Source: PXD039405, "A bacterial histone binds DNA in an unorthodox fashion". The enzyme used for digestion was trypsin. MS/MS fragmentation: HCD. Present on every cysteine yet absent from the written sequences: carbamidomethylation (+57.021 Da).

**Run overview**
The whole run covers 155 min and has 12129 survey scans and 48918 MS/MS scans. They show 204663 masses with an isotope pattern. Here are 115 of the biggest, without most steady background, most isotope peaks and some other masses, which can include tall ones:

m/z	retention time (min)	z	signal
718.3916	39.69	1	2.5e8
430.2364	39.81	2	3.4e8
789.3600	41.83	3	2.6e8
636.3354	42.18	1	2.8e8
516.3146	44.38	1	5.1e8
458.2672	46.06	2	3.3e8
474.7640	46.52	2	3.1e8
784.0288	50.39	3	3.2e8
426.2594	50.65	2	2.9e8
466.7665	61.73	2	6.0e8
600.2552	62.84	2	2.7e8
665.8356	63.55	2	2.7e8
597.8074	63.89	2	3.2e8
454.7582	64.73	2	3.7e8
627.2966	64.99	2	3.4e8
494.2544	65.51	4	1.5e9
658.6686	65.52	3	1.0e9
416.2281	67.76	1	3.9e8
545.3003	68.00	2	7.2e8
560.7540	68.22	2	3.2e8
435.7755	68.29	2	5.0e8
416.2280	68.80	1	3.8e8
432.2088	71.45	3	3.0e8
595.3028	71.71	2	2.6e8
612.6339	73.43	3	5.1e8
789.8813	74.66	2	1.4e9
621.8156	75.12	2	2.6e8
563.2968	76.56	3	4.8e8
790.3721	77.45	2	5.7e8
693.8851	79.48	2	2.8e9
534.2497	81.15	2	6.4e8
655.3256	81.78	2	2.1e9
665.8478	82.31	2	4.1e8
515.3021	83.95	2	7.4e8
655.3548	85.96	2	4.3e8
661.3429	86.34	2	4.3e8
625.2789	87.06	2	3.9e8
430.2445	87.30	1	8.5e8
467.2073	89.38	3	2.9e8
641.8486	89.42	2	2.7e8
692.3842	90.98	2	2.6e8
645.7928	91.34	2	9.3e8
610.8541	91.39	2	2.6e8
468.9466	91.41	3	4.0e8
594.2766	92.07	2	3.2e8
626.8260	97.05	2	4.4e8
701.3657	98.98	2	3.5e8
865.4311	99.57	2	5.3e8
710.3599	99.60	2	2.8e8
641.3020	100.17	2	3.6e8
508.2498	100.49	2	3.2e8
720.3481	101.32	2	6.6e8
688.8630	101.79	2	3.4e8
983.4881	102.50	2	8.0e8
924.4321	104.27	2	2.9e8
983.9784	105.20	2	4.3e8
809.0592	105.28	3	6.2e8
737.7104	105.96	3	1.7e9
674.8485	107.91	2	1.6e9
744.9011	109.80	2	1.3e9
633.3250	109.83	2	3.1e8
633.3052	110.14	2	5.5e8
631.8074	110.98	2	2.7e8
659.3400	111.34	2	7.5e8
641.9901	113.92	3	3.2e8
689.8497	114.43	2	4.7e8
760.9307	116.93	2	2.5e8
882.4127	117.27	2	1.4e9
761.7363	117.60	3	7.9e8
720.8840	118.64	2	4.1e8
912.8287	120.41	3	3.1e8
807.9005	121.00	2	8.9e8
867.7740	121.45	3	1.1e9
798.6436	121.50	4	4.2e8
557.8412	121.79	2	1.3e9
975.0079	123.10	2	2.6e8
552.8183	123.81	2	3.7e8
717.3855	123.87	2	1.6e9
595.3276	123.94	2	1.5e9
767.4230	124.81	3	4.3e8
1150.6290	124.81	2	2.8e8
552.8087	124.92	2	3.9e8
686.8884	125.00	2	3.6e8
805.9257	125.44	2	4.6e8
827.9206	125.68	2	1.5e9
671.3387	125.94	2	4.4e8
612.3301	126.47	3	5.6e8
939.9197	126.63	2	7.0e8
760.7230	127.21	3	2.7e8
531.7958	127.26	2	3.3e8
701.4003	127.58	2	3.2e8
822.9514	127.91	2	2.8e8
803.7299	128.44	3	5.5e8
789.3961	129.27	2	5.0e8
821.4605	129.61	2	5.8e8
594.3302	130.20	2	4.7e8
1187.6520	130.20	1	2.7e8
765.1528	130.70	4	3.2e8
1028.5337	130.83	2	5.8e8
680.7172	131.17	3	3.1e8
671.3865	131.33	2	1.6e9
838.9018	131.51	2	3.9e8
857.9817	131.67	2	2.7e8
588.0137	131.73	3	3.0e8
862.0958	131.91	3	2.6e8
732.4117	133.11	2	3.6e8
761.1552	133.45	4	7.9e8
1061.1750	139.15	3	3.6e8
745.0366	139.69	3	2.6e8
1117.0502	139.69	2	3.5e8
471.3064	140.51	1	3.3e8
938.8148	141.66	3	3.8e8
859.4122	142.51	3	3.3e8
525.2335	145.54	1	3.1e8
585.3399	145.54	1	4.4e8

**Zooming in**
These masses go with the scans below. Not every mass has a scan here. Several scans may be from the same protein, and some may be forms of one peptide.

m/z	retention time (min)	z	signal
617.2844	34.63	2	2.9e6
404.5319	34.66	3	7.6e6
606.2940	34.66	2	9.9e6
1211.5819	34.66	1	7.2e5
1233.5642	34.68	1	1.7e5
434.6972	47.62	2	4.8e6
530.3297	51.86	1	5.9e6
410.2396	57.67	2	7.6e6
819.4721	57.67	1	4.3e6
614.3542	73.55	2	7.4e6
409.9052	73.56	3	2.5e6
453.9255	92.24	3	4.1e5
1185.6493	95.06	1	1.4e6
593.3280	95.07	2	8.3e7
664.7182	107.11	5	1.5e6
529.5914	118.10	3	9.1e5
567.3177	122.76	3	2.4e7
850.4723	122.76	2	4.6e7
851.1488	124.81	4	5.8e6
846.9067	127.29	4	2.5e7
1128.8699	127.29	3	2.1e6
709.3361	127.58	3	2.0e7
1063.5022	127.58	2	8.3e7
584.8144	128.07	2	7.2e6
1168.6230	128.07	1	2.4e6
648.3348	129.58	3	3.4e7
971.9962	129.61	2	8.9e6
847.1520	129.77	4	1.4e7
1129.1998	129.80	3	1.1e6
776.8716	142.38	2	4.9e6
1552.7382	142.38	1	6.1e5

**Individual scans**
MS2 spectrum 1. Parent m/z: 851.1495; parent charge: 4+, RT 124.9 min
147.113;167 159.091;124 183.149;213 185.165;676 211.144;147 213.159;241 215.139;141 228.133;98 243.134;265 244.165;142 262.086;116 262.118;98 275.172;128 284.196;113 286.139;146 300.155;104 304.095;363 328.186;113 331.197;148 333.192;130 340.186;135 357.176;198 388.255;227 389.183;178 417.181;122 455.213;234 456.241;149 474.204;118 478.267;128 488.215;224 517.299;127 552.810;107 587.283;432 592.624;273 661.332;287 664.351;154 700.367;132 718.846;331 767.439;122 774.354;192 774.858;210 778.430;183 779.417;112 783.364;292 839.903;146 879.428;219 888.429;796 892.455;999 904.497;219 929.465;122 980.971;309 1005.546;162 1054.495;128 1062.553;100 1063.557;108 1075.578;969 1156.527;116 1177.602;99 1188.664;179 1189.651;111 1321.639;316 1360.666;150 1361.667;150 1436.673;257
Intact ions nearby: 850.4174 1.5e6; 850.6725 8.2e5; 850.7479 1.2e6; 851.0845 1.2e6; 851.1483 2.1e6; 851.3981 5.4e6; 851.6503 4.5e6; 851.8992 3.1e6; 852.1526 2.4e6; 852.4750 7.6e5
Peptide matches:
  MGDIAVINFEGFM(ox)GGAPLEN(deam)GSGTDHHLELGAK (almost certain, 98%)
Peak labels: y(1) at 147.113 | int PL-CO at 183.149 | int VI-CO at 185.165 | int PL at 211.144 | int VI at 213.159 | int LE-CO at 215.139 | int IN at 228.133 | int LE at 243.134 | int M(ox)GG at 262.086 | int NF at 262.118 | y(3) at 275.172 | int IAV at 284.196 | int GDI at 286.139 | int DIA at 300.155 | b(3) at 304.095 | int PLE at 340.186 | int GDIA at 357.176 | y(4) at 388.255 | a(4) at 389.183 | b(4) at 417.181 | int PLEN(deam) at 455.213 | b(5) at 488.215 | y(5) at 517.299 | b(6) at 587.283 | y(17)+++ at 592.624 | y(13)++ at 661.332 | b(7) at 700.367 | y(14)++ at 718.846 | y(7) at 767.439 | y(15)-H2O++ at 774.354 | y(15)-NH3++ at 774.858 | y(15)++ at 783.364 | y(16)++ at 839.903 | y(17)-H2O++ at 879.428 | y(17)++ at 888.429 | y(8) at 904.497 | y(20)++ at 980.971 | y(21)++ at 1054.495 | y(23)++ at 1156.527 | y(11) at 1177.602 | y(13) at 1321.639 | y(14) at 1436.673

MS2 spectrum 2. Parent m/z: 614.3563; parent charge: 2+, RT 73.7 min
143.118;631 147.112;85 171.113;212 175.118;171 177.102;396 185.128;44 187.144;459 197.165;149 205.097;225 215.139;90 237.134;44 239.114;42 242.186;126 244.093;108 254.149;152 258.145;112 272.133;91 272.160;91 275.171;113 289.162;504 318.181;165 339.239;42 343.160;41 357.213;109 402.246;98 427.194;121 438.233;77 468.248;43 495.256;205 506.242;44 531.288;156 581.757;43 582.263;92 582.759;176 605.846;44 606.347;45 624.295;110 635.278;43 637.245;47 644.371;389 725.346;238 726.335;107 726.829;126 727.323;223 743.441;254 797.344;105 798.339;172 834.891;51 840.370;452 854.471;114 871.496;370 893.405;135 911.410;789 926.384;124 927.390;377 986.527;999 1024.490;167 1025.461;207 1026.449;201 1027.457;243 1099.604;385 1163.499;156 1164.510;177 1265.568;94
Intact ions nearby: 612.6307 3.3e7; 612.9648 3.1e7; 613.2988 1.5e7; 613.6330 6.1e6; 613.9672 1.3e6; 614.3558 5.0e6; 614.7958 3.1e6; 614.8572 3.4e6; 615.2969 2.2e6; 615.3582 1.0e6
Peptide matches:
  KIDQVLENIR (highly likely, 95%)
Peak labels: y(1) at 175.118 | b(2) at 242.186 | int DQV at 343.160 | b(3) at 357.213 | y(3) at 402.246 | b(4)-NH3 at 468.248 | y(4) at 531.288 | precursor-NH3++ at 605.846 | precursor-NH3++ isotope at 606.347 | y(5) at 644.371 | y(6) at 743.441 | y(7)-NH3 at 854.471 | y(7) at 871.496 | y(8) at 986.527 | y(9) at 1099.604

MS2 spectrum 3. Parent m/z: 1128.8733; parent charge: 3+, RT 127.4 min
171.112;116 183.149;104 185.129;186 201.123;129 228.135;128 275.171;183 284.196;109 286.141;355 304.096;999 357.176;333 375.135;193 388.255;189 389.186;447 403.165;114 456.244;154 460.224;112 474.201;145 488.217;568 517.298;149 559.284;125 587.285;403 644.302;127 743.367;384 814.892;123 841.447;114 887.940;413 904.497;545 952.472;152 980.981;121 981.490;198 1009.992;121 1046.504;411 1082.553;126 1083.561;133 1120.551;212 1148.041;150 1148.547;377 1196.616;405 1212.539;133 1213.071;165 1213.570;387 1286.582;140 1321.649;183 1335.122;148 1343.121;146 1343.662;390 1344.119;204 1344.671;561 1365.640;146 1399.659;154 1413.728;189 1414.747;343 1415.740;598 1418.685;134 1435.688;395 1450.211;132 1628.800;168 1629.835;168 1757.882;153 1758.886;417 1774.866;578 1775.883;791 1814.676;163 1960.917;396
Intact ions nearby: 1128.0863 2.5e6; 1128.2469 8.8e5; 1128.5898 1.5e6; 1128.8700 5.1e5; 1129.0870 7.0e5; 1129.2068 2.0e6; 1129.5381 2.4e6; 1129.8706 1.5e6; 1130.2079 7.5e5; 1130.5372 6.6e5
Compared with scan 1, the neutral mass is about 16.97 Da lighter. Shared peaks include scan 1's b(3), b(5), b(6), y(3), y(4), y(5), y(8) and y(13). Moved by the same mass, divided by the ion's charge: that scan's y(23)++ to 1148.041.
Peptide matches:
  MGDIAVINFEGFMGGAPLENGSGTDHHLELGAK (highly likely, 90%)
Peak labels: y(2)-NH3 at 201.123 | y(3) at 275.171 | int IAV at 284.196 | int GDI at 286.141 | b(3) at 304.096 | int LEN at 357.176 | y(4) at 388.255 | a(5) at 460.224 | b(5) at 488.217 | y(5) at 517.298 | b(6) at 587.285 | y(17)++ at 887.940 | y(8) at 904.497 | y(23)++ at 1148.041 | y(23)++ isotope at 1148.547 | y(13) at 1321.649 | y(26)++ at 1343.121 | y(27)++ at 1399.659 | y(14) at 1435.688 | y(17) at 1774.866 | y(17) isotope at 1775.883

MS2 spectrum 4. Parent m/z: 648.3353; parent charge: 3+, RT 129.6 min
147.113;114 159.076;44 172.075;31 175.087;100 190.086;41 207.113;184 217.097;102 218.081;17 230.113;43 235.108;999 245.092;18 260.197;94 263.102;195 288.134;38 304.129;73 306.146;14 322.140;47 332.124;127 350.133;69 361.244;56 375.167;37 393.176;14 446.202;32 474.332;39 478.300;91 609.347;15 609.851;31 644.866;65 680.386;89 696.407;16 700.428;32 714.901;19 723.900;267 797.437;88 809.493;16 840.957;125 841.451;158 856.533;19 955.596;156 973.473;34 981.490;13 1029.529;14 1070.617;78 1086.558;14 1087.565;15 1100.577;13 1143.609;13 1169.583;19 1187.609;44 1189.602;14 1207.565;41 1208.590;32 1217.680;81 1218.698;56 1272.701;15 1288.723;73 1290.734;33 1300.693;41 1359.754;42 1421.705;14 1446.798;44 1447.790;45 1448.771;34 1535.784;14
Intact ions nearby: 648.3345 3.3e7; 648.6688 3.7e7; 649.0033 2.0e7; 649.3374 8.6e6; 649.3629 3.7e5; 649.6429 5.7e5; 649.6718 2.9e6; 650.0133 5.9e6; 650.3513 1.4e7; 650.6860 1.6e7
Peptide matches:
  DFSFSAAFDVRPEITLK (almost certain, 99%)
Peak labels: y(1) at 147.113 | int SA at 159.076 | int SAA at 230.113 | a(2) at 235.108 | b(2)-H2O at 245.092 | y(2) at 260.197 | b(2) at 263.102 | int FSA-H2O at 288.134 | int FSA at 306.146 | a(3) at 322.140 | b(3)-H2O at 332.124 | b(3) at 350.133 | y(3) at 361.244 | int SFSA at 393.176 | y(4) at 474.332 | y(8)++ at 478.300 | y(10)++ at 609.347 | y(11)++ at 644.866 | y(12)++ at 680.386 | y(6) at 700.428 | y(13)-H2O++ at 714.901 | y(13)++ at 723.900 | y(14)++ at 797.437 | y(15)++ at 840.957 | y(15)++ isotope at 841.451 | y(7) at 856.533 | y(8) at 955.596 | y(9) at 1070.617 | y(10) at 1217.680 | y(11) at 1288.723 | y(12) at 1359.754 | y(13) at 1446.798 | y(13) isotope at 1447.790

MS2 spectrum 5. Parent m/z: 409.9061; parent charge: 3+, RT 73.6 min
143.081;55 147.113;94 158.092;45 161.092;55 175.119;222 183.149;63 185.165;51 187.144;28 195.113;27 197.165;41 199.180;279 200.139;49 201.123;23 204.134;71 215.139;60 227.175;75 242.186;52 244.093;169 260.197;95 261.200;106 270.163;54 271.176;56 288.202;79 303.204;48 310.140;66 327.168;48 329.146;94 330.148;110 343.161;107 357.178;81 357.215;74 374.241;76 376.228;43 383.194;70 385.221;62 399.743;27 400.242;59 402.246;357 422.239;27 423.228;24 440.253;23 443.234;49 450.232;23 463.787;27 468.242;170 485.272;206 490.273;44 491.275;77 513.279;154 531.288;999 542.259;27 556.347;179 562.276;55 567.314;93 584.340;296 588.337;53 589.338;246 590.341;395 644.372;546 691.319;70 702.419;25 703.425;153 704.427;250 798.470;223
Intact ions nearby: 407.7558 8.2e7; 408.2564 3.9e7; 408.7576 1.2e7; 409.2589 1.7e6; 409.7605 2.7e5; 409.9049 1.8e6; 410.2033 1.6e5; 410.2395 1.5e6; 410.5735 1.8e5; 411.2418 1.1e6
The same neutral mass as scan 2, in a different charge state and at about the same time. Shared peaks include that scan's b(2), b(3), y(1), y(3), y(4) and y(5).
Peptide matches:
  KIDQVLENIR (almost certain, 99%)
Peak labels: y(1)-NH3 at 158.092 | y(1) at 175.119 | b(2) at 242.186 | int DQ at 244.093 | y(2)-NH3 at 271.176 | y(2) at 288.202 | int DQV at 343.161 | int IDQ at 357.178 | b(3) at 357.215 | y(3)-NH3 at 385.221 | y(3) at 402.246 | b(4)-NH3 at 468.242 | b(4) at 485.272 | y(4)-H2O at 513.279 | y(4) at 531.288 | a(5) at 556.347 | b(5)-NH3 at 567.314 | b(5) at 584.340 | y(5) at 644.372

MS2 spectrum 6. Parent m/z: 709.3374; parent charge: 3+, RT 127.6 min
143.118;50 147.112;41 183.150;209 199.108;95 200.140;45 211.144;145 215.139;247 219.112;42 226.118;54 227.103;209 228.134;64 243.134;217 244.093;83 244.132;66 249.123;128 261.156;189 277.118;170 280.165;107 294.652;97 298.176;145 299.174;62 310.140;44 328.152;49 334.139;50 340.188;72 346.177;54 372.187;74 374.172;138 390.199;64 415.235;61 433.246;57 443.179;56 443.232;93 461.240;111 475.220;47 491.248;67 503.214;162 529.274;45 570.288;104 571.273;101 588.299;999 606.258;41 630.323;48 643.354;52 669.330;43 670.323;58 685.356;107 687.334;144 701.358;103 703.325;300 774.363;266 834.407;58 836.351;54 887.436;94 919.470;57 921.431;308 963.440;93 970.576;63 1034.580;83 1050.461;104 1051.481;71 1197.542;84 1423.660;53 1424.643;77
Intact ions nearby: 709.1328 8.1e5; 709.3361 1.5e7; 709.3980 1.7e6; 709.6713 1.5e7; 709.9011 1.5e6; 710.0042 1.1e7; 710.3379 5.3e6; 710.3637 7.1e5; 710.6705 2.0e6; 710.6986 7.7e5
Peptide matches:
  LEPISYPEFEFADPTENK (almost certain, 99%)
Peak labels: y(1) at 147.112 | int PI-CO at 183.150 | int PT at 199.108 | int PI at 211.144 | a(2) at 215.139 | int FA at 219.112 | int EP at 227.103 | b(2) at 243.134 | int EN at 244.093 | y(2)-NH3 at 244.132 | int EF-CO at 249.123 | y(2) at 261.156 | int EF at 277.118 | int PIS-H2O at 280.165 | y(5)++ at 294.652 | int PIS at 298.176 | int PTE-H2O at 310.140 | int PTE at 328.152 | int FAD at 334.139 | b(3) at 340.188 | y(3)-H2O at 372.187 | int PEF at 374.172 | y(3) at 390.199 | int DPTE at 443.179 | int PISY at 461.240 | y(4) at 491.248 | int PEFE at 503.214 | y(5)-H2O at 570.288 | y(5)-NH3 at 571.273 | y(5) at 588.299 | b(6)-H2O at 685.356 | int PISYPE at 687.334 | y(6) at 703.325 | y(7) at 774.363 | y(8) at 921.431 | y(10) at 1197.542

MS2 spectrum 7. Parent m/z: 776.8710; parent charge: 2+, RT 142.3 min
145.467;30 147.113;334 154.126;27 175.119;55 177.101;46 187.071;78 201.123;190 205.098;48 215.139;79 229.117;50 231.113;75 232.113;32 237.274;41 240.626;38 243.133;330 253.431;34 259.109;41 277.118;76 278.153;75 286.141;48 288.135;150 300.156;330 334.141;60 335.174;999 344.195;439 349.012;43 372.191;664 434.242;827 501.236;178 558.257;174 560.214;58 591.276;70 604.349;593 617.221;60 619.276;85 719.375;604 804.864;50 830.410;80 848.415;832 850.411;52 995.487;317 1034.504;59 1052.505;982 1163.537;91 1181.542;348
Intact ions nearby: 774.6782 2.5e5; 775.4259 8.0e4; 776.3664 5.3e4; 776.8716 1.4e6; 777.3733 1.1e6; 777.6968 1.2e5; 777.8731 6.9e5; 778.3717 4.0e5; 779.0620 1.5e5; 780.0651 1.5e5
Peptide matches:
  (pyro)-QFIEGFEDGIVGMK (almost certain, 99%)
Peak labels: y(1) at 147.113 | int GF-CO at 177.101 | int EG at 187.071 | int GF at 205.098 | int IE-CO at 215.139 | a(2) at 231.113 | int IE at 243.133 | b(2) at 259.109 | int FE at 277.118 | y(2) at 278.153 | int DGI at 286.141 | int VGM at 288.135 | int IEG at 300.156 | int EGF at 334.141 | y(3) at 335.174 | a(3) at 344.195 | b(3) at 372.191 | y(4) at 434.242 | b(4) at 501.236 | b(5) at 558.257 | y(11)++ at 591.276 | y(6) at 604.349 | y(7) at 719.375 | y(8)-H2O at 830.410 | y(8) at 848.415 | y(9) at 995.487 | y(10)-H2O at 1034.504 | y(10) at 1052.505 | y(11)-H2O at 1163.537 | y(11) at 1181.542

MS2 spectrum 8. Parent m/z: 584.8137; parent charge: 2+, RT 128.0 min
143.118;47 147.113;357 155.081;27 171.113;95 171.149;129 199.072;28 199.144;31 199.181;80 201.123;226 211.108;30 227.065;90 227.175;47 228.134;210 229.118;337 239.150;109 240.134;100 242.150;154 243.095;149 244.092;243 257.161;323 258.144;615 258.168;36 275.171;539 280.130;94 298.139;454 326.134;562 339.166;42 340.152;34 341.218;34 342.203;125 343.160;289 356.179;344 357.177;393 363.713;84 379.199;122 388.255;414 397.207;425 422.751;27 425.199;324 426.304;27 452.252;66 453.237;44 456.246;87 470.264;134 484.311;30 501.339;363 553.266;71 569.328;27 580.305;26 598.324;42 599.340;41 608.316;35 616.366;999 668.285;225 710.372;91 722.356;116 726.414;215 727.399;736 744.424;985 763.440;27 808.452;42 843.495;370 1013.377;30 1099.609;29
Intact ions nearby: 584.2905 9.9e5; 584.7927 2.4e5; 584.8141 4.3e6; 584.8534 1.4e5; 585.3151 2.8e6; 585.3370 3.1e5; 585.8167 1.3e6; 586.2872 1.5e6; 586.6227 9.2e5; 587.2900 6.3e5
Peptide matches:
  (pyro)-QDVVQDLIQK (almost certain, 99%)
Peak labels: y(1) at 147.113 | int VV-CO at 171.149 | a(2) at 199.072 | int VV at 199.144 | int LI-CO at 199.181 | int DL-CO at 201.123 | b(2) at 227.065 | int LI at 227.175 | int VQ at 228.134 | int DL at 229.118 | int IQ at 242.150 | int QD at 244.092 | y(2)-H2O at 257.161 | y(2)-NH3 at 258.144 | y(2) at 275.171 | a(3) at 298.139 | b(3) at 326.134 | int DLI at 342.203 | int VQD at 343.160 | int QDL at 357.177 | y(6)-H2O++ at 363.713 | y(3) at 388.255 | a(4) at 397.207 | b(4) at 425.199 | int VQDL at 456.246 | int QDLI at 470.264 | y(4)-NH3 at 484.311 | y(4) at 501.339 | b(5) at 553.266 | y(5)-NH3 at 599.340 | y(5) at 616.366 | b(6) at 668.285 | y(6)-H2O at 726.414 | y(6)-NH3 at 727.399 | y(6) at 744.424 | y(7) at 843.495

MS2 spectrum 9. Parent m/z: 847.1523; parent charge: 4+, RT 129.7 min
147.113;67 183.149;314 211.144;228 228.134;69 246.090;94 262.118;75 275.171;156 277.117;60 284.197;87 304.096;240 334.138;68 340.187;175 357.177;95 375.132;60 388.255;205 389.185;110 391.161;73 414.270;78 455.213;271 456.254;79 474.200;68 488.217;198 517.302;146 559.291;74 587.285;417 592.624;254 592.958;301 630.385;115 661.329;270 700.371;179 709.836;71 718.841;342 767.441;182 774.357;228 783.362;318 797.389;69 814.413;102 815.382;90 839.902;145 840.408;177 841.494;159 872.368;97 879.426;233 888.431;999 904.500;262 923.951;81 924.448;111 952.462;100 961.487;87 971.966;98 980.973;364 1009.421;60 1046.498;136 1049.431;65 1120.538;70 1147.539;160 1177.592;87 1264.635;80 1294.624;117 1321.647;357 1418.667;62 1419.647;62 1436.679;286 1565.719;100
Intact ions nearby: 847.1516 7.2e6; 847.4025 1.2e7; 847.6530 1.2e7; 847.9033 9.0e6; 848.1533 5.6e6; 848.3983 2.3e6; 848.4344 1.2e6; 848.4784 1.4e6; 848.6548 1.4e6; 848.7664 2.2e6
Relative to scan 3, this peptide measures about 0.98 Da heavier. The peaks in common include scan 3's b(3), b(5), b(6), y(3), y(4), y(5), y(8) and y(13). Moved by the same mass, divided by the ion's charge: scan 3's y(14) to 1436.679, y(17)++ to 888.431.
Peptide matches:
  MGDIAVINFEGFMGGAPLEN(deam)GSGTDHHLELGAK (almost certain, 99%)
Peak labels: y(1) at 147.113 | int PL-CO at 183.149 | int PL at 211.144 | int IN at 228.134 | int MGG at 246.090 | int NF at 262.118 | y(3) at 275.171 | int FE at 277.117 | int IAV at 284.197 | b(3) at 304.096 | int FEG at 334.138 | int PLE at 340.187 | int GDIA at 357.177 | y(4) at 388.255 | int NFE at 391.161 | int PLEN(deam) at 455.213 | b(5) at 488.217 | y(5) at 517.302 | a(6) at 559.291 | b(6) at 587.285 | y(17)+++ at 592.624 | y(17)+++ isotope at 592.958 | y(6) at 630.385 | y(13)++ at 661.329 | b(7) at 700.371 | y(14)-H2O++ at 709.836 | y(14)++ at 718.841 | y(7) at 767.441 | y(15)-H2O++ at 774.357 | y(15)++ at 783.362 | b(8)-NH3 at 797.389 | b(8) at 814.413 | y(16)++ at 839.902 | y(16)++ isotope at 840.408 | y(17)-H2O++ at 879.426 | y(17)++ at 888.431 | y(8) at 904.500 | y(18)++ at 923.951 | y(18)++ isotope at 924.448 | y(19)++ at 952.462 | b(9) at 961.487 | y(20)-H2O++ at 971.966 | y(20)++ at 980.973 | y(21)++ at 1046.498 | b(11) at 1147.539 | y(11) at 1177.592 | y(12) at 1264.635 | b(12) at 1294.624 | y(13) at 1321.647 | y(14)-H2O at 1418.667 | y(14)-NH3 at 1419.647 | y(14) at 1436.679 | y(15) at 1565.719

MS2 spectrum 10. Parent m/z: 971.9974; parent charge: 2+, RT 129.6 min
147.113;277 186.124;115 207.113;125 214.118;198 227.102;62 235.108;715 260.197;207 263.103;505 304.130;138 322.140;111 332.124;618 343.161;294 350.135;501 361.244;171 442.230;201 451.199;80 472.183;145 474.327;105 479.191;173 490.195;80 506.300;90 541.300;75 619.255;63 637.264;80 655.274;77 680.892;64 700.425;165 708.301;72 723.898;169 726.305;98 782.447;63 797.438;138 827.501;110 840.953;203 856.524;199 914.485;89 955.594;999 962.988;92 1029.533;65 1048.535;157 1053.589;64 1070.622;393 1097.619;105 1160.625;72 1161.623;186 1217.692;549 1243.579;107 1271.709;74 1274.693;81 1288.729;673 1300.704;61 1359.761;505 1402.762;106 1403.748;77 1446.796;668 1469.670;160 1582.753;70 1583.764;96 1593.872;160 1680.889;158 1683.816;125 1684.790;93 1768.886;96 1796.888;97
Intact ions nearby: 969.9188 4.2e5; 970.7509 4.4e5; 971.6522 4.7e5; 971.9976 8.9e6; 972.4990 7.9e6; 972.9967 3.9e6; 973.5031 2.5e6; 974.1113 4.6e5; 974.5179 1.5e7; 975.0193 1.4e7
Same neutral mass as scan 4, in a different charge state and at about the same time. Recurring here: that scan's y(9), y(10), y(11), y(12), y(13), y(13)++, y(14)++ and y(15)++.
Peptide matches:
  DFSFSAAFDVRPEITLK (almost certain, 99%)
Peak labels: y(1) at 147.113 | int PE at 227.102 | a(2) at 235.108 | y(2) at 260.197 | b(2) at 263.103 | a(3) at 322.140 | b(3)-H2O at 332.124 | b(3) at 350.135 | y(3) at 361.244 | y(4) at 474.327 | b(4)-H2O at 479.191 | b(6)-H2O at 637.264 | b(6) at 655.274 | y(6) at 700.425 | b(7)-H2O at 708.301 | y(13)++ at 723.898 | b(7) at 726.305 | y(14)++ at 797.438 | y(15)++ at 840.953 | y(7) at 856.524 | y(16)++ at 914.485 | y(8) at 955.594 | precursor-H2O++ at 962.988 | y(9)-NH3 at 1053.589 | y(9) at 1070.622 | y(10) at 1217.692 | b(11) at 1243.579 | y(11)-NH3 at 1271.709 | y(11) at 1288.729 | y(12) at 1359.761 | y(13) at 1446.796 | b(13) at 1469.670 | b(14) at 1582.753 | b(14) isotope at 1583.764 | y(14) at 1593.872 | y(15) at 1680.889 | b(15) at 1683.816 | a(16) at 1768.886 | b(16) at 1796.888

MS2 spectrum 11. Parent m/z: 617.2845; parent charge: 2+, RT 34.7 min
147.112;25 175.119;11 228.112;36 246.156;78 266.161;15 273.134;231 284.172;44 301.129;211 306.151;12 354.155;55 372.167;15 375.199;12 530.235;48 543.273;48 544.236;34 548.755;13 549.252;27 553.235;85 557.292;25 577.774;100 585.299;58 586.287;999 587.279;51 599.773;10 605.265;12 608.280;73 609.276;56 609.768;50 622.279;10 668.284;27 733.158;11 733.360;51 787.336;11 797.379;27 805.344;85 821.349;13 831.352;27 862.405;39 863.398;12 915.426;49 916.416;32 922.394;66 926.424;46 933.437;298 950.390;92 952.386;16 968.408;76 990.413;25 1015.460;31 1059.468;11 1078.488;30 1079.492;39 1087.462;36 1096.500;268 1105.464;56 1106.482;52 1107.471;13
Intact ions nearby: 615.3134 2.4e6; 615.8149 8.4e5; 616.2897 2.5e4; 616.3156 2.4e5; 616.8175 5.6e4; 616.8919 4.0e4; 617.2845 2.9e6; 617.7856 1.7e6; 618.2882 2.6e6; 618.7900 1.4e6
Peptide matches:
  HYAEALNEHK plus a sodium ion in place of a proton (+21.982 Da), site not determined (highly likely, 90%)
Peak labels: y(1) at 147.112 | y(2)-H2O at 266.161 | a(2) at 273.134 | y(2) at 284.172 | b(2) at 301.129 | b(3)-H2O at 354.155 | b(3) at 372.167 | b(9)++ at 544.236 | y(9)++ at 548.755 | precursor-H2O++ at 608.280 | y(6) at 733.360 | y(7) at 862.405 | y(8)-H2O at 915.426 | y(8)-NH3 at 916.416 | y(8) at 933.437 | b(8) at 950.390 | a(9) at 1059.468 | y(9)-H2O at 1078.488 | y(9)-H2O isotope at 1079.492 | b(9) at 1087.462 | y(9) at 1096.500

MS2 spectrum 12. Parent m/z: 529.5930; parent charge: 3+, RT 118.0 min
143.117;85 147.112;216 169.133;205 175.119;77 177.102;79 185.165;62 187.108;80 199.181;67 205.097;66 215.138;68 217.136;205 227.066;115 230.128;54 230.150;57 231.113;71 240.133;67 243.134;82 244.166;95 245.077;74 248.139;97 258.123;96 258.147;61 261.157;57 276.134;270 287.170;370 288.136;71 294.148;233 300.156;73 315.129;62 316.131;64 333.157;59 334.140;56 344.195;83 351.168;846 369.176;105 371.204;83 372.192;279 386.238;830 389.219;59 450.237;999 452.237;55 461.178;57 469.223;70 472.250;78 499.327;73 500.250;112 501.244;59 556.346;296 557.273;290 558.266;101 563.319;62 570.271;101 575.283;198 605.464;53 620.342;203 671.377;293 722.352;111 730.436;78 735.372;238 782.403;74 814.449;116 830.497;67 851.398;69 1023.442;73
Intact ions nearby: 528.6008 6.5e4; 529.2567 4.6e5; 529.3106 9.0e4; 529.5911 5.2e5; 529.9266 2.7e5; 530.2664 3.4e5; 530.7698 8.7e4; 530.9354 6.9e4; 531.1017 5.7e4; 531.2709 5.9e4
Peptide matches:
  QFIEGFEDGIVGM(ox)K with an M+1 precursor (almost certain, 99%)
Peak labels: y(1) at 147.112 | int GF-CO at 177.102 | int GF at 205.097 | int IE-CO at 215.138 | int ED-H2O at 227.066 | y(2)-CH4SO at 230.150 | int IE at 243.134 | int ED at 245.077 | a(2) at 248.139 | b(2)-H2O at 258.123 | b(2) at 276.134 | y(3)-CH4SO at 287.170 | y(2) at 294.148 | int IEG at 300.156 | y(3)-H2O at 333.157 | y(3)-NH3 at 334.140 | y(3) at 351.168 | b(3)-H2O at 371.204 | b(3)-NH3 at 372.192 | y(4)-CH4SO at 386.238 | b(3) at 389.219 | y(4) at 450.237 | y(5)-CH4SO at 499.327 | b(4)-H2O at 500.250 | y(6)-CH4SO at 556.346 | b(5)-H2O at 557.273 | y(5) at 563.319 | b(5) at 575.283 | y(6) at 620.342 | y(7)-CH4SO at 671.377 | b(6) at 722.352 | y(7) at 735.372 | b(7) at 851.398 | b(9) at 1023.442

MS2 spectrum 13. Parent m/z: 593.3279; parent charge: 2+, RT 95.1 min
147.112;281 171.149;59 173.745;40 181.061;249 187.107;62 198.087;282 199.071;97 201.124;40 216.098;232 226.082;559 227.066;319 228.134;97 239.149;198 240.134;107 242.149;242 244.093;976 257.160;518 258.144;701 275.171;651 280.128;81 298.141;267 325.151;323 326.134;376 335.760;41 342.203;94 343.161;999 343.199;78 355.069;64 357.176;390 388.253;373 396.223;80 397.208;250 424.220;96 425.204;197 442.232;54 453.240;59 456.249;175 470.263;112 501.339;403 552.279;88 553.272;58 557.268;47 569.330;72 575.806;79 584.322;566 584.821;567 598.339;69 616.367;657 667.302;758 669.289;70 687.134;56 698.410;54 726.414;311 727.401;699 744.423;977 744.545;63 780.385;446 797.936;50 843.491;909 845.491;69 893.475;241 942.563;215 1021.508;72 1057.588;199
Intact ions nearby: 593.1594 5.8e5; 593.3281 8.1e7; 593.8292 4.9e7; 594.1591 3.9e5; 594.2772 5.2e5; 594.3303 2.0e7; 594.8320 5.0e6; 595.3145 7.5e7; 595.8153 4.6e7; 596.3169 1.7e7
Compared with scan 8, the neutral mass is about 17.03 Da heavier. Recurring here: scan 8's y(1), y(2), y(3), y(4), y(5), y(6) and y(7). Moved by the same mass: that scan's b(2) to 244.093, b(3) to 343.161, b(4) to 442.232.
Peptide matches:
  QDVVQDLIQK (almost certain, 99%)
Peak labels: y(1) at 147.112 | a(2) at 216.098 | b(2)-H2O at 226.082 | b(2)-NH3 at 227.066 | int VQ at 228.134 | int IQ at 242.149 | b(2) at 244.093 | y(2)-H2O at 257.160 | y(2)-NH3 at 258.144 | y(2) at 275.171 | b(3)-H2O at 325.151 | b(3)-NH3 at 326.134 | int DLI at 342.203 | b(3) at 343.161 | int QDL at 357.176 | y(3) at 388.253 | b(4)-H2O at 424.220 | b(4)-NH3 at 425.204 | b(4) at 442.232 | int QDLI at 470.263 | y(4) at 501.339 | b(5)-H2O at 552.279 | precursor-H2O++ at 584.322 | precursor-H2O++ isotope at 584.821 | y(5) at 616.367 | b(6)-H2O at 667.302 | y(6)-H2O at 726.414 | y(6)-NH3 at 727.401 | y(6) at 744.423 | b(7)-H2O at 780.385 | y(7) at 843.491 | b(8)-H2O at 893.475 | y(8) at 942.563 | y(9) at 1057.588

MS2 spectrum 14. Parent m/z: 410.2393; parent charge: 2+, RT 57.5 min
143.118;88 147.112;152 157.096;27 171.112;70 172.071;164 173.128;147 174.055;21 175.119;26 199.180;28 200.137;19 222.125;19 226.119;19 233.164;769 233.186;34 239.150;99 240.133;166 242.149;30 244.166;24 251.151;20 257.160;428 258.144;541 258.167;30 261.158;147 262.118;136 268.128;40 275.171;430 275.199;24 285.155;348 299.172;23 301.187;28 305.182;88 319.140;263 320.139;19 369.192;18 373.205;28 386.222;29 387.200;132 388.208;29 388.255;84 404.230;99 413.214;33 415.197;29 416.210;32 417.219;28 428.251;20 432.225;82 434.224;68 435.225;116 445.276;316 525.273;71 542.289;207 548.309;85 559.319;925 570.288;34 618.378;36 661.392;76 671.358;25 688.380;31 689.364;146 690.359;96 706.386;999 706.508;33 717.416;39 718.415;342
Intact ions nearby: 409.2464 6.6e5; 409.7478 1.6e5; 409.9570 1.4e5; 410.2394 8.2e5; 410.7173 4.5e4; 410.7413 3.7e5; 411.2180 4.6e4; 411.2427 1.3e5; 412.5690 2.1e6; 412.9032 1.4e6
Peptide matches:
  IFNGIQK (almost certain, 99%)
Peak labels: int GI-CO at 143.118 | y(1) at 147.112 | int GI at 171.112 | int NG at 172.071 | a(2) at 233.164 | int IQ at 242.149 | y(2)-H2O at 257.160 | y(2)-NH3 at 258.144 | b(2) at 261.158 | int FN at 262.118 | y(2) at 275.171 | int NGI at 285.155 | int GIQ at 299.172 | int FNG at 319.140 | y(3) at 388.255 | a(4) at 404.230 | int NGIQ at 413.214 | b(4)-NH3 at 415.197 | y(4)-NH3 at 428.251 | b(4) at 432.225 | y(4) at 445.276 | y(5)-NH3 at 542.289 | y(5) at 559.319 | y(6)-NH3 at 689.364 | y(6) at 706.386

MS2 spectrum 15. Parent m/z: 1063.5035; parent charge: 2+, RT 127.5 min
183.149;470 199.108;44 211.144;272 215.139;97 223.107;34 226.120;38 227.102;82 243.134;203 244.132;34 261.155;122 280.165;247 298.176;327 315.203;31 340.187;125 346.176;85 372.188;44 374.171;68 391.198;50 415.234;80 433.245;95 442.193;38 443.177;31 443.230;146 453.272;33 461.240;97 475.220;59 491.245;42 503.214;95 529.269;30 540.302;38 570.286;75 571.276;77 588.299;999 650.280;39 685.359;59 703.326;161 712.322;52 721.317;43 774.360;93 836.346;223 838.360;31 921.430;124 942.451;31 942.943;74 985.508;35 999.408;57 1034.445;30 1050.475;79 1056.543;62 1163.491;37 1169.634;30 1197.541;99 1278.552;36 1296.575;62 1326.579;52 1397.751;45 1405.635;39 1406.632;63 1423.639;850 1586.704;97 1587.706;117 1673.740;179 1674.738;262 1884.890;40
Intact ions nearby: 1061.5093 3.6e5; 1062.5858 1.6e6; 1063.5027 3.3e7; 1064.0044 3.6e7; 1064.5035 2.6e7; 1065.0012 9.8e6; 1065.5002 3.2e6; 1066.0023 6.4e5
The same neutral mass as scan 6, at another charge and at about the same time. Shared peaks include that scan's b(3), y(2), y(4), y(5), y(6), y(7), y(8) and y(10).
Peptide matches:
  LEPISYPEFEFADPTENK (almost certain, 99%)
Peak labels: int PI-CO at 183.149 | int PT at 199.108 | int PI at 211.144 | a(2) at 215.139 | int EP at 227.102 | b(2) at 243.134 | y(2)-NH3 at 244.132 | y(2) at 261.155 | int PIS-H2O at 280.165 | int PIS at 298.176 | b(3) at 340.187 | y(3)-H2O at 372.188 | int PEF at 374.171 | int PTEN at 442.193 | int DPTE at 443.177 | b(4) at 453.272 | int PISY at 461.240 | y(4) at 491.245 | int PEFE at 503.214 | b(5) at 540.302 | y(5)-H2O at 570.286 | y(5)-NH3 at 571.276 | y(5) at 588.299 | int PEFEF at 650.280 | b(6)-H2O at 685.359 | y(6) at 703.326 | y(12)++ at 712.322 | int PEFEFA at 721.317 | y(7) at 774.360 | y(8) at 921.430 | y(9) at 1050.475 | y(10) at 1197.541 | y(11) at 1326.579 | y(12)-H2O at 1405.635 | y(12)-H2O isotope at 1406.632 | y(12) at 1423.639 | y(13) at 1586.704 | y(13) isotope at 1587.706 | y(14) at 1673.740 | y(14) isotope at 1674.738

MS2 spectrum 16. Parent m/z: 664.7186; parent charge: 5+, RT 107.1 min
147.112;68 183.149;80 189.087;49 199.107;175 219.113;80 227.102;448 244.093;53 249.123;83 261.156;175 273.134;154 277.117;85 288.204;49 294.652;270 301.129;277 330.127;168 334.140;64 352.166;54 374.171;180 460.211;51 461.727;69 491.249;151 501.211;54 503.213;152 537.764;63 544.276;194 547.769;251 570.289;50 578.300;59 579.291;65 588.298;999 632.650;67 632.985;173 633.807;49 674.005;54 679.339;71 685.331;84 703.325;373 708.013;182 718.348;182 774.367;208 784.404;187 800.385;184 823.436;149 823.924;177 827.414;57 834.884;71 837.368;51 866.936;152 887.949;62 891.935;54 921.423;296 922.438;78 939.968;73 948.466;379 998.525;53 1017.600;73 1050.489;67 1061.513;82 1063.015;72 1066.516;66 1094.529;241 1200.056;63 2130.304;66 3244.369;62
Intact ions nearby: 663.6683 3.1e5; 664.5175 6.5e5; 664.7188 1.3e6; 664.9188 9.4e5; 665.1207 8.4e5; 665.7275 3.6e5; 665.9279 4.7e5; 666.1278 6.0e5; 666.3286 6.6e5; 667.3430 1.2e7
Peptide matches:
  HYAEALNEHKLEPISYPEFEFADPTENK with an M+1 precursor (almost certain, 99%)
Peak labels: y(1) at 147.112 | int PT at 199.107 | int FA at 219.113 | int EP at 227.102 | int NE at 244.093 | int EF-CO at 249.123 | y(2) at 261.156 | a(2) at 273.134 | int EF at 277.117 | y(5)++ at 294.652 | b(2) at 301.129 | int FAD at 334.140 | y(6)++ at 352.166 | int PEF at 374.171 | y(4) at 491.249 | b(4) at 501.211 | int PEFE at 503.213 | y(5)-H2O at 570.289 | b(15)+++ at 578.300 | y(5) at 588.298 | b(16)+++ at 632.650 | b(16)+++ isotope at 632.985 | b(6) at 685.331 | y(6) at 703.325 | b(18)+++ at 708.013 | b(12)++ at 718.348 | y(7) at 774.367 | y(14)++ at 837.368 | b(15)++ at 866.936 | y(8) at 921.423 | b(16)-NH3++ at 939.968 | b(16)++ at 948.466 | y(9) at 1050.489 | b(18)++ at 1061.513

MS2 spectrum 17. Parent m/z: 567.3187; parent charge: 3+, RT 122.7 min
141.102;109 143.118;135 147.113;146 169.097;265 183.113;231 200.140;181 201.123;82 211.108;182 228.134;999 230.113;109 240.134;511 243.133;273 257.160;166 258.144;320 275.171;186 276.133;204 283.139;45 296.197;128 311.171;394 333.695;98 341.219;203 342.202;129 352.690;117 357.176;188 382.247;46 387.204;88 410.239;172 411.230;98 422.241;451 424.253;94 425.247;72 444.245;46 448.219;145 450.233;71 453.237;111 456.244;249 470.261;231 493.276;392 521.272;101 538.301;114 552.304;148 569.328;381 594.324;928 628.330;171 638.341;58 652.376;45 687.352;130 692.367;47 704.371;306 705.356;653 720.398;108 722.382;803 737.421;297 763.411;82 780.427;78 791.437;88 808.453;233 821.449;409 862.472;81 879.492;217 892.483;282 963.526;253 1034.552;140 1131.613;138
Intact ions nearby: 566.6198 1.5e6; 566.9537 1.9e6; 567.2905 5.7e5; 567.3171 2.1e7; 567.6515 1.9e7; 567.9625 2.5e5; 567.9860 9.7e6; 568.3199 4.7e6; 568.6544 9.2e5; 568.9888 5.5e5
Peptide matches:
  LNIEVPAAAVQTAFQK (almost certain, 99%)
Peak labels: int PA-CO at 141.102 | y(1) at 147.113 | int PA at 169.097 | a(2) at 200.140 | b(2)-NH3 at 211.108 | b(2) at 228.134 | int QT at 230.113 | int PAA at 240.134 | int IE at 243.133 | y(2)-H2O at 257.160 | y(2)-NH3 at 258.144 | y(2) at 275.171 | int FQ at 276.133 | int PAAA at 311.171 | b(3) at 341.219 | int IEV at 342.202 | y(6)-H2O++ at 352.690 | int NIE at 357.176 | int PAAAV at 410.239 | y(7)++ at 411.230 | y(3) at 422.241 | int QTAF at 448.219 | b(4)-NH3 at 453.237 | int NIEV at 456.244 | b(4) at 470.261 | y(4) at 493.276 | int PAAAVQ at 538.301 | b(5)-NH3 at 552.304 | b(5) at 569.328 | y(5) at 594.324 | y(6)-H2O at 704.371 | y(6)-NH3 at 705.356 | b(7)-NH3 at 720.398 | y(6) at 722.382 | b(7) at 737.421 | b(8) at 808.453 | y(7) at 821.449 | b(9)-NH3 at 862.472 | b(9) at 879.492 | y(8) at 892.483 | y(9) at 963.526 | y(10) at 1034.552 | y(11) at 1131.613

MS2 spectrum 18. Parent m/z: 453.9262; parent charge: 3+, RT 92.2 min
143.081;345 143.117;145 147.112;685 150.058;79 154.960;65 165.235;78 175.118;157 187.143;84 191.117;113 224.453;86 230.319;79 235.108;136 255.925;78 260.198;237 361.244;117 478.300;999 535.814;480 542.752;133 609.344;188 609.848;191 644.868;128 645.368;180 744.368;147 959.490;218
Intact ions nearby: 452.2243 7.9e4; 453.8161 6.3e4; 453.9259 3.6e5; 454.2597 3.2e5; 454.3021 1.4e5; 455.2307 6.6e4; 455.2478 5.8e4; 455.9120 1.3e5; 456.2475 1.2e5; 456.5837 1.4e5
Compared with scan 10, this peptide measures about 583.22 Da lighter. Shared peaks include scan 10's y(1), y(2) and y(3). Moved by the same mass: that scan's b(7) to 143.081 (b(2) here).
Peptide matches:
  AAFDVRPEITLK (almost certain, 99%)
Peak labels: b(2) at 143.081 | y(1) at 147.112 | y(2) at 260.198 | y(3) at 361.244 | y(8)++ at 478.300 | y(9)++ at 535.814 | y(10)++ at 609.344 | y(10)++ isotope at 609.848 | y(11)++ at 644.868 | y(11)++ isotope at 645.368

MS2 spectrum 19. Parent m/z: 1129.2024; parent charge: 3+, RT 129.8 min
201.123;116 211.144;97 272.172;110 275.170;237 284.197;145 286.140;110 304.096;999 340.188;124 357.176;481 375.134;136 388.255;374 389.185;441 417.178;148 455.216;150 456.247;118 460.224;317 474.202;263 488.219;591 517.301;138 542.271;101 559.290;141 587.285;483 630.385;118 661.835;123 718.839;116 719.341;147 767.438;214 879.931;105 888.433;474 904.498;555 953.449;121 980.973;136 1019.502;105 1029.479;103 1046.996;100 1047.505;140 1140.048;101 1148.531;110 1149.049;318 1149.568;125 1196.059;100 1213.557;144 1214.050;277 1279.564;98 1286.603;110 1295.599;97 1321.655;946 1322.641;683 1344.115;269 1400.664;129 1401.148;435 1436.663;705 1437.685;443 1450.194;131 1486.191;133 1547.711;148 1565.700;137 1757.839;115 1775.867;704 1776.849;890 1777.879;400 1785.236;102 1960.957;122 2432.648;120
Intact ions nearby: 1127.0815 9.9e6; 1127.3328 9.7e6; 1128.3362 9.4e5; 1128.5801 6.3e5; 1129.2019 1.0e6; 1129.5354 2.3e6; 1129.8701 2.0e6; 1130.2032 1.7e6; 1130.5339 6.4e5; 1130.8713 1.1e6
The same neutral mass as scan 9, in a different charge state and at about the same time. The peaks in common include that scan's y(7), y(8), y(13), y(14), y(14)++, y(15), y(17)++ and y(20)++.
Peptide matches:
  MGDIAVINFEGFMGGAPLEN(deam)GSGTDHHLELGAK (highly likely, 95%)
Peak labels: y(2)-NH3 at 201.123 | int PL at 211.144 | y(3) at 275.170 | int IAV at 284.197 | int GDI at 286.140 | b(3) at 304.096 | int PLE at 340.188 | int GDIA at 357.176 | y(4) at 388.255 | a(4) at 389.185 | b(4) at 417.178 | int PLEN(deam) at 455.216 | a(5) at 460.224 | b(5) at 488.219 | y(5) at 517.301 | a(6) at 559.290 | b(6) at 587.285 | y(6) at 630.385 | y(14)++ at 718.839 | y(14)++ isotope at 719.341 | y(7) at 767.438 | y(17)-NH3++ at 879.931 | y(17)++ at 888.433 | y(8) at 904.498 | y(20)++ at 980.973 | y(23)++ at 1148.531 | y(25)++ at 1286.603 | y(13) at 1321.655 | y(14) at 1436.663 | y(15)-H2O at 1547.711 | y(15) at 1565.700 | y(17)-H2O at 1757.839 | y(17) at 1775.867 | y(20) at 1960.957

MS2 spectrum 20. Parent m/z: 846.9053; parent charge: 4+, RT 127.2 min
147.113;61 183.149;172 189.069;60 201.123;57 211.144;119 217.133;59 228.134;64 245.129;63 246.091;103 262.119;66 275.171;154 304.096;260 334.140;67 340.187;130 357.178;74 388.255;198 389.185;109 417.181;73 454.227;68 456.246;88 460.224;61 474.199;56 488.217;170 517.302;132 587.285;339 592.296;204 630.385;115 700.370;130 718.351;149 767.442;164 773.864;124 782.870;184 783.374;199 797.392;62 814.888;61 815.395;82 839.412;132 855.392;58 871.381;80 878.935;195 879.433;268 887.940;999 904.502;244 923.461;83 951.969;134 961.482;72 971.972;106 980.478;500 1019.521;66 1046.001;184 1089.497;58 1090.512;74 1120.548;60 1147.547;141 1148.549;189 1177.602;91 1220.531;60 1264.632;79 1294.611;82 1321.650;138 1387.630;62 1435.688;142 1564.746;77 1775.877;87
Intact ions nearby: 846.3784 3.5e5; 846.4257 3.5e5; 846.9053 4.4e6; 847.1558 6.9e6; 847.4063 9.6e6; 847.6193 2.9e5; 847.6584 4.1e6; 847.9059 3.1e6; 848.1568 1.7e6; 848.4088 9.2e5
Same neutral mass as scan 3, at another charge and at about the same time. The peaks in common include scan 3's b(6), y(3), y(4), y(5), y(8), y(13), y(14) and y(17)++.
Peptide matches:
  MGDIAVINFEGFMGGAPLENGSGTDHHLELGAK (almost certain, 99%)
Peak labels: y(1) at 147.113 | int PL-CO at 183.149 | b(2) at 189.069 | y(2)-NH3 at 201.123 | int PL at 211.144 | int IN at 228.134 | int MGG at 246.091 | int NF at 262.119 | y(3) at 275.171 | b(3) at 304.096 | int FEG at 334.140 | int PLE at 340.187 | int LEN at 357.178 | y(4) at 388.255 | a(4) at 389.185 | b(4) at 417.181 | int PLEN at 454.227 | a(5) at 460.224 | b(5) at 488.217 | y(5) at 517.302 | b(6) at 587.285 | y(17)+++ at 592.296 | y(6) at 630.385 | b(7) at 700.370 | y(14)++ at 718.351 | y(7) at 767.442 | y(15)-H2O++ at 773.864 | y(15)++ at 782.870 | y(15)++ isotope at 783.374 | b(8)-NH3 at 797.392 | y(16)++ at 839.412 | y(17)-H2O++ at 878.935 | y(17)-NH3++ at 879.433 | y(17)++ at 887.940 | y(8) at 904.502 | y(18)++ at 923.461 | y(19)++ at 951.969 | b(9) at 961.482 | y(20)-NH3++ at 971.972 | y(20)++ at 980.478 | y(9) at 1019.521 | y(21)++ at 1046.001 | b(11) at 1147.547 | b(11) isotope at 1148.549 | y(11) at 1177.602 | y(12) at 1264.632 | b(12) at 1294.611 | y(13) at 1321.650 | y(14) at 1435.688 | y(15) at 1564.746

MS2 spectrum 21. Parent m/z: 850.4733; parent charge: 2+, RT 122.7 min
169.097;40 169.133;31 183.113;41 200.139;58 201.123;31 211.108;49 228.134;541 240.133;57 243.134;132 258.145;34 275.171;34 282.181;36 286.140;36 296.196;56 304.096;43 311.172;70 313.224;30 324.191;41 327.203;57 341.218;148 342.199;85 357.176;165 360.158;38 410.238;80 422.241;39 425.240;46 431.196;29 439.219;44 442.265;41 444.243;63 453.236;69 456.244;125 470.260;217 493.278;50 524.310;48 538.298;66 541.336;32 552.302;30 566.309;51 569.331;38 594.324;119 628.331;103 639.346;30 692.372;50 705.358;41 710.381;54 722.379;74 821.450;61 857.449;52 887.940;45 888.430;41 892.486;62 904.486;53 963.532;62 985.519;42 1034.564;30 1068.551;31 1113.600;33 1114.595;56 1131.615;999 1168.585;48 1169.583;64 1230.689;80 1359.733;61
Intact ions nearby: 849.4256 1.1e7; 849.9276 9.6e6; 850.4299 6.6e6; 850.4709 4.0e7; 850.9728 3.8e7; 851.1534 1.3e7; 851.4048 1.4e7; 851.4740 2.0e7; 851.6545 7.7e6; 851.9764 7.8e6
Same neutral mass as scan 17, in a different charge state and at about the same time. Shared peaks include that scan's y(4), y(5), y(6), y(7), y(8), y(9), y(10) and y(11).
Peptide matches:
  LNIEVPAAAVQTAFQK (almost certain, 99%)
Peak labels: int PA at 169.097 | a(2) at 200.139 | b(2)-NH3 at 211.108 | b(2) at 228.134 | int PAA at 240.133 | int IE at 243.134 | y(2)-NH3 at 258.145 | y(2) at 275.171 | int PAAA at 311.172 | a(3) at 313.224 | b(3)-NH3 at 324.191 | b(3) at 341.218 | int IEV at 342.199 | int NIE at 357.176 | int PAAAV at 410.238 | y(3) at 422.241 | a(4) at 442.265 | b(4)-NH3 at 453.236 | int NIEV at 456.244 | b(4) at 470.260 | y(4) at 493.278 | int PAAAVQ at 538.298 | a(5) at 541.336 | b(5)-NH3 at 552.302 | y(11)++ at 566.309 | b(5) at 569.331 | y(5) at 594.324 | y(6)-NH3 at 705.358 | y(6) at 722.379 | y(7) at 821.450 | y(8) at 892.486 | y(9) at 963.532 | y(10) at 1034.564 | y(11)-H2O at 1113.600 | y(11)-NH3 at 1114.595 | y(11) at 1131.615 | y(12) at 1230.689 | y(13) at 1359.733
Apparently also in the isolation window: LMDAVTYYLPSPAEK [z=2] - b(3) at 360.158 | b(4) at 431.196 | y(4) at 444.243 | y(6) at 628.331 | y(10) at 1168.585

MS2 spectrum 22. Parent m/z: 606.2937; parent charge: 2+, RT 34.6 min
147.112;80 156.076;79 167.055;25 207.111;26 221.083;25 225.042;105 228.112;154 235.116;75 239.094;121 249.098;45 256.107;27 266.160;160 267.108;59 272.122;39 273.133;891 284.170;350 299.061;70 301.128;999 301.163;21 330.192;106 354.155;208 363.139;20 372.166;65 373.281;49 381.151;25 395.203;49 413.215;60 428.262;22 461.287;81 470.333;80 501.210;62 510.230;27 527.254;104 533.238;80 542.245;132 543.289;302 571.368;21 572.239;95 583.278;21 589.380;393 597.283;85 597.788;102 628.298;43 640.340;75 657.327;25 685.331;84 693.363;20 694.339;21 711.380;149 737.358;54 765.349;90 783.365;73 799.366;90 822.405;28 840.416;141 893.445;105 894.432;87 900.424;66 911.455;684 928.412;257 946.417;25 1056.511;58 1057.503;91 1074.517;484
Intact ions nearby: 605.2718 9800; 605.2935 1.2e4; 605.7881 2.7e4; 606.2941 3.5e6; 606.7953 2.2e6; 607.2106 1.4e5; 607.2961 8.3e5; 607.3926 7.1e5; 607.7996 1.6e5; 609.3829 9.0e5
Relative to scan 11, the neutral mass is about 21.98 Da lighter. The peaks in common include that scan's b(2), b(3), y(1) and y(2). Shifted by that mass, divided by the ion's charge: that scan's b(8) to 928.412, b(9)++ to 533.238, y(6) to 711.380, y(7) to 840.416, y(8) to 911.455.
Peptide matches:
  HYAEALNEHK (almost certain, 99%)
Peak labels: y(1) at 147.112 | int EH-H2O at 249.098 | y(2)-H2O at 266.160 | int EH at 267.108 | int AEA at 272.122 | a(2) at 273.133 | y(2) at 284.170 | b(2) at 301.128 | b(3)-H2O at 354.155 | int NEH-H2O at 363.139 | b(3) at 372.166 | int NEH at 381.151 | y(3)-H2O at 395.203 | y(3) at 413.215 | b(4) at 501.210 | y(4)-NH3 at 510.230 | y(4) at 527.254 | b(9)++ at 533.238 | b(5) at 572.239 | precursor-H2O++ at 597.283 | precursor-H2O++ isotope at 597.788 | y(5) at 640.340 | b(6) at 685.331 | y(6)-H2O at 693.363 | y(6) at 711.380 | b(7) at 799.366 | y(7)-H2O at 822.405 | y(7) at 840.416 | y(8)-H2O at 893.445 | y(8)-NH3 at 894.432 | a(8) at 900.424 | y(8) at 911.455 | b(8) at 928.412 | y(9)-H2O at 1056.511 | y(9)-NH3 at 1057.503 | y(9) at 1074.517

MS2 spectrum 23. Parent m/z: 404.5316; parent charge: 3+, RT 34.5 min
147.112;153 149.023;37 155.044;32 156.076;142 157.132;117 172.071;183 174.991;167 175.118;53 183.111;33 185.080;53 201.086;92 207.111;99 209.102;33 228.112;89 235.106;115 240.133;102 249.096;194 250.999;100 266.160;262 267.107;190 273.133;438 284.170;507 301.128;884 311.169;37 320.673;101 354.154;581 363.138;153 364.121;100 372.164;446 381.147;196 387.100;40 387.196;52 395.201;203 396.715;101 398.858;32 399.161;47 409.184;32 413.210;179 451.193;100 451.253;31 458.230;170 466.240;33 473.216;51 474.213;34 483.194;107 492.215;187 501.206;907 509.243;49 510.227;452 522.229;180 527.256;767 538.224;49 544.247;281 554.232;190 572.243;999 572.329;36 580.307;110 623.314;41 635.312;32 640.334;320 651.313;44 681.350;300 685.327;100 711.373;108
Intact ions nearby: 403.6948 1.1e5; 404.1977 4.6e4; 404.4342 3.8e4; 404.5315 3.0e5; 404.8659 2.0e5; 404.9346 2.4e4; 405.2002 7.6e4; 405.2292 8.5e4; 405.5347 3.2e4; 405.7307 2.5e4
Same neutral mass as scan 22, in a different charge state and at about the same time. Shared peaks include that scan's b(5), b(6), y(1), y(2), y(3), y(4), y(5) and y(6).
Peptide matches:
  HYAEALNEHK (almost certain, 99%)
Peak labels: y(1) at 147.112 | int AE at 201.086 | y(3)++ at 207.111 | int YA at 235.106 | int EH-H2O at 249.096 | y(2)-H2O at 266.160 | int EH at 267.107 | a(2) at 273.133 | y(2) at 284.170 | b(2) at 301.128 | y(5)++ at 320.673 | b(3)-H2O at 354.154 | int NEH-H2O at 363.138 | b(3) at 372.164 | int NEH at 381.147 | y(3)-H2O at 395.201 | precursor-NH3+++ at 398.858 | y(3) at 413.210 | b(4)-H2O at 483.194 | b(4) at 501.206 | y(4)-H2O at 509.243 | y(4)-NH3 at 510.227 | y(4) at 527.256 | a(5) at 544.247 | b(5)-H2O at 554.232 | b(5) at 572.243 | y(5)-NH3 at 623.314 | y(5) at 640.334 | b(6) at 685.327 | y(6) at 711.373

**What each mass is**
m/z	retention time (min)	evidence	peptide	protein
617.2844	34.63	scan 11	HYAEALNEHK + a sodium ion in place of a proton (+21.982 Da) (site open)	tig
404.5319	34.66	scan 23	HYAEALNEHK	tig
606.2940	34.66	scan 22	HYAEALNEHK	tig
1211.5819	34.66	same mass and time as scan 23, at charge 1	HYAEALNEHK	tig
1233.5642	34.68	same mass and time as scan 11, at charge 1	HYAEALNEHK + a sodium ion in place of a proton (+21.982 Da) (site open)	tig
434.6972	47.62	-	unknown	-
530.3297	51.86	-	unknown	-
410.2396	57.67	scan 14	IFNGIQK	tig
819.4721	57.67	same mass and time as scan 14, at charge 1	IFNGIQK	tig
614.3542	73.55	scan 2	KIDQVLENIR	tig
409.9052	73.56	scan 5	KIDQVLENIR	tig
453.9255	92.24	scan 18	AAFDVRPEITLK	tig
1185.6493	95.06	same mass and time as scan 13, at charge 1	QDVVQDLIQK	tig
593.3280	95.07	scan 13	QDVVQDLIQK	tig
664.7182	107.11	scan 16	HYAEALNEHKLEPISYPEFEFADPTENK with an M+1 precursor	tig
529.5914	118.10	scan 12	QFIEGFEDGIVGM(ox)K with an M+1 precursor	tig
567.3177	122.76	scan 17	LNIEVPAAAVQTAFQK	tig
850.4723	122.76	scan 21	LNIEVPAAAVQTAFQK	tig
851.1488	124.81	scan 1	MGDIAVINFEGFM(ox)GGAPLEN(deam)GSGTDHHLELGAK	tig
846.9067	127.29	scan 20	MGDIAVINFEGFMGGAPLENGSGTDHHLELGAK	tig
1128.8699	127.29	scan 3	MGDIAVINFEGFMGGAPLENGSGTDHHLELGAK	tig
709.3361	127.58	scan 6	LEPISYPEFEFADPTENK	tig
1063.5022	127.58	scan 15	LEPISYPEFEFADPTENK	tig
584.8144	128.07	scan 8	(pyro)-QDVVQDLIQK	tig
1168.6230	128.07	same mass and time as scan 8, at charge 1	(pyro)-QDVVQDLIQK	tig
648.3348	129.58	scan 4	DFSFSAAFDVRPEITLK	tig
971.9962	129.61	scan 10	DFSFSAAFDVRPEITLK	tig
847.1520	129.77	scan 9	MGDIAVINFEGFMGGAPLEN(deam)GSGTDHHLELGAK	tig
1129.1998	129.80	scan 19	MGDIAVINFEGFMGGAPLEN(deam)GSGTDHHLELGAK	tig
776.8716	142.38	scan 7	(pyro)-QFIEGFEDGIVGMK	tig
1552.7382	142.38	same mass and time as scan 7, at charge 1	(pyro)-QFIEGFEDGIVGMK	tig

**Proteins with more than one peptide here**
- Scans 1, 2, 3, 4, 5, 6, 7, 8, 9, 10, 11, 12, 13, 14, 15, 16, 17, 18, 19, 20, 21, 22 and 23: 11 peptides of Trigger factor (tig, Q6MH01). These scans cover residues 15-37, 64-118, 136-145 and 162-208 of its 437 residues.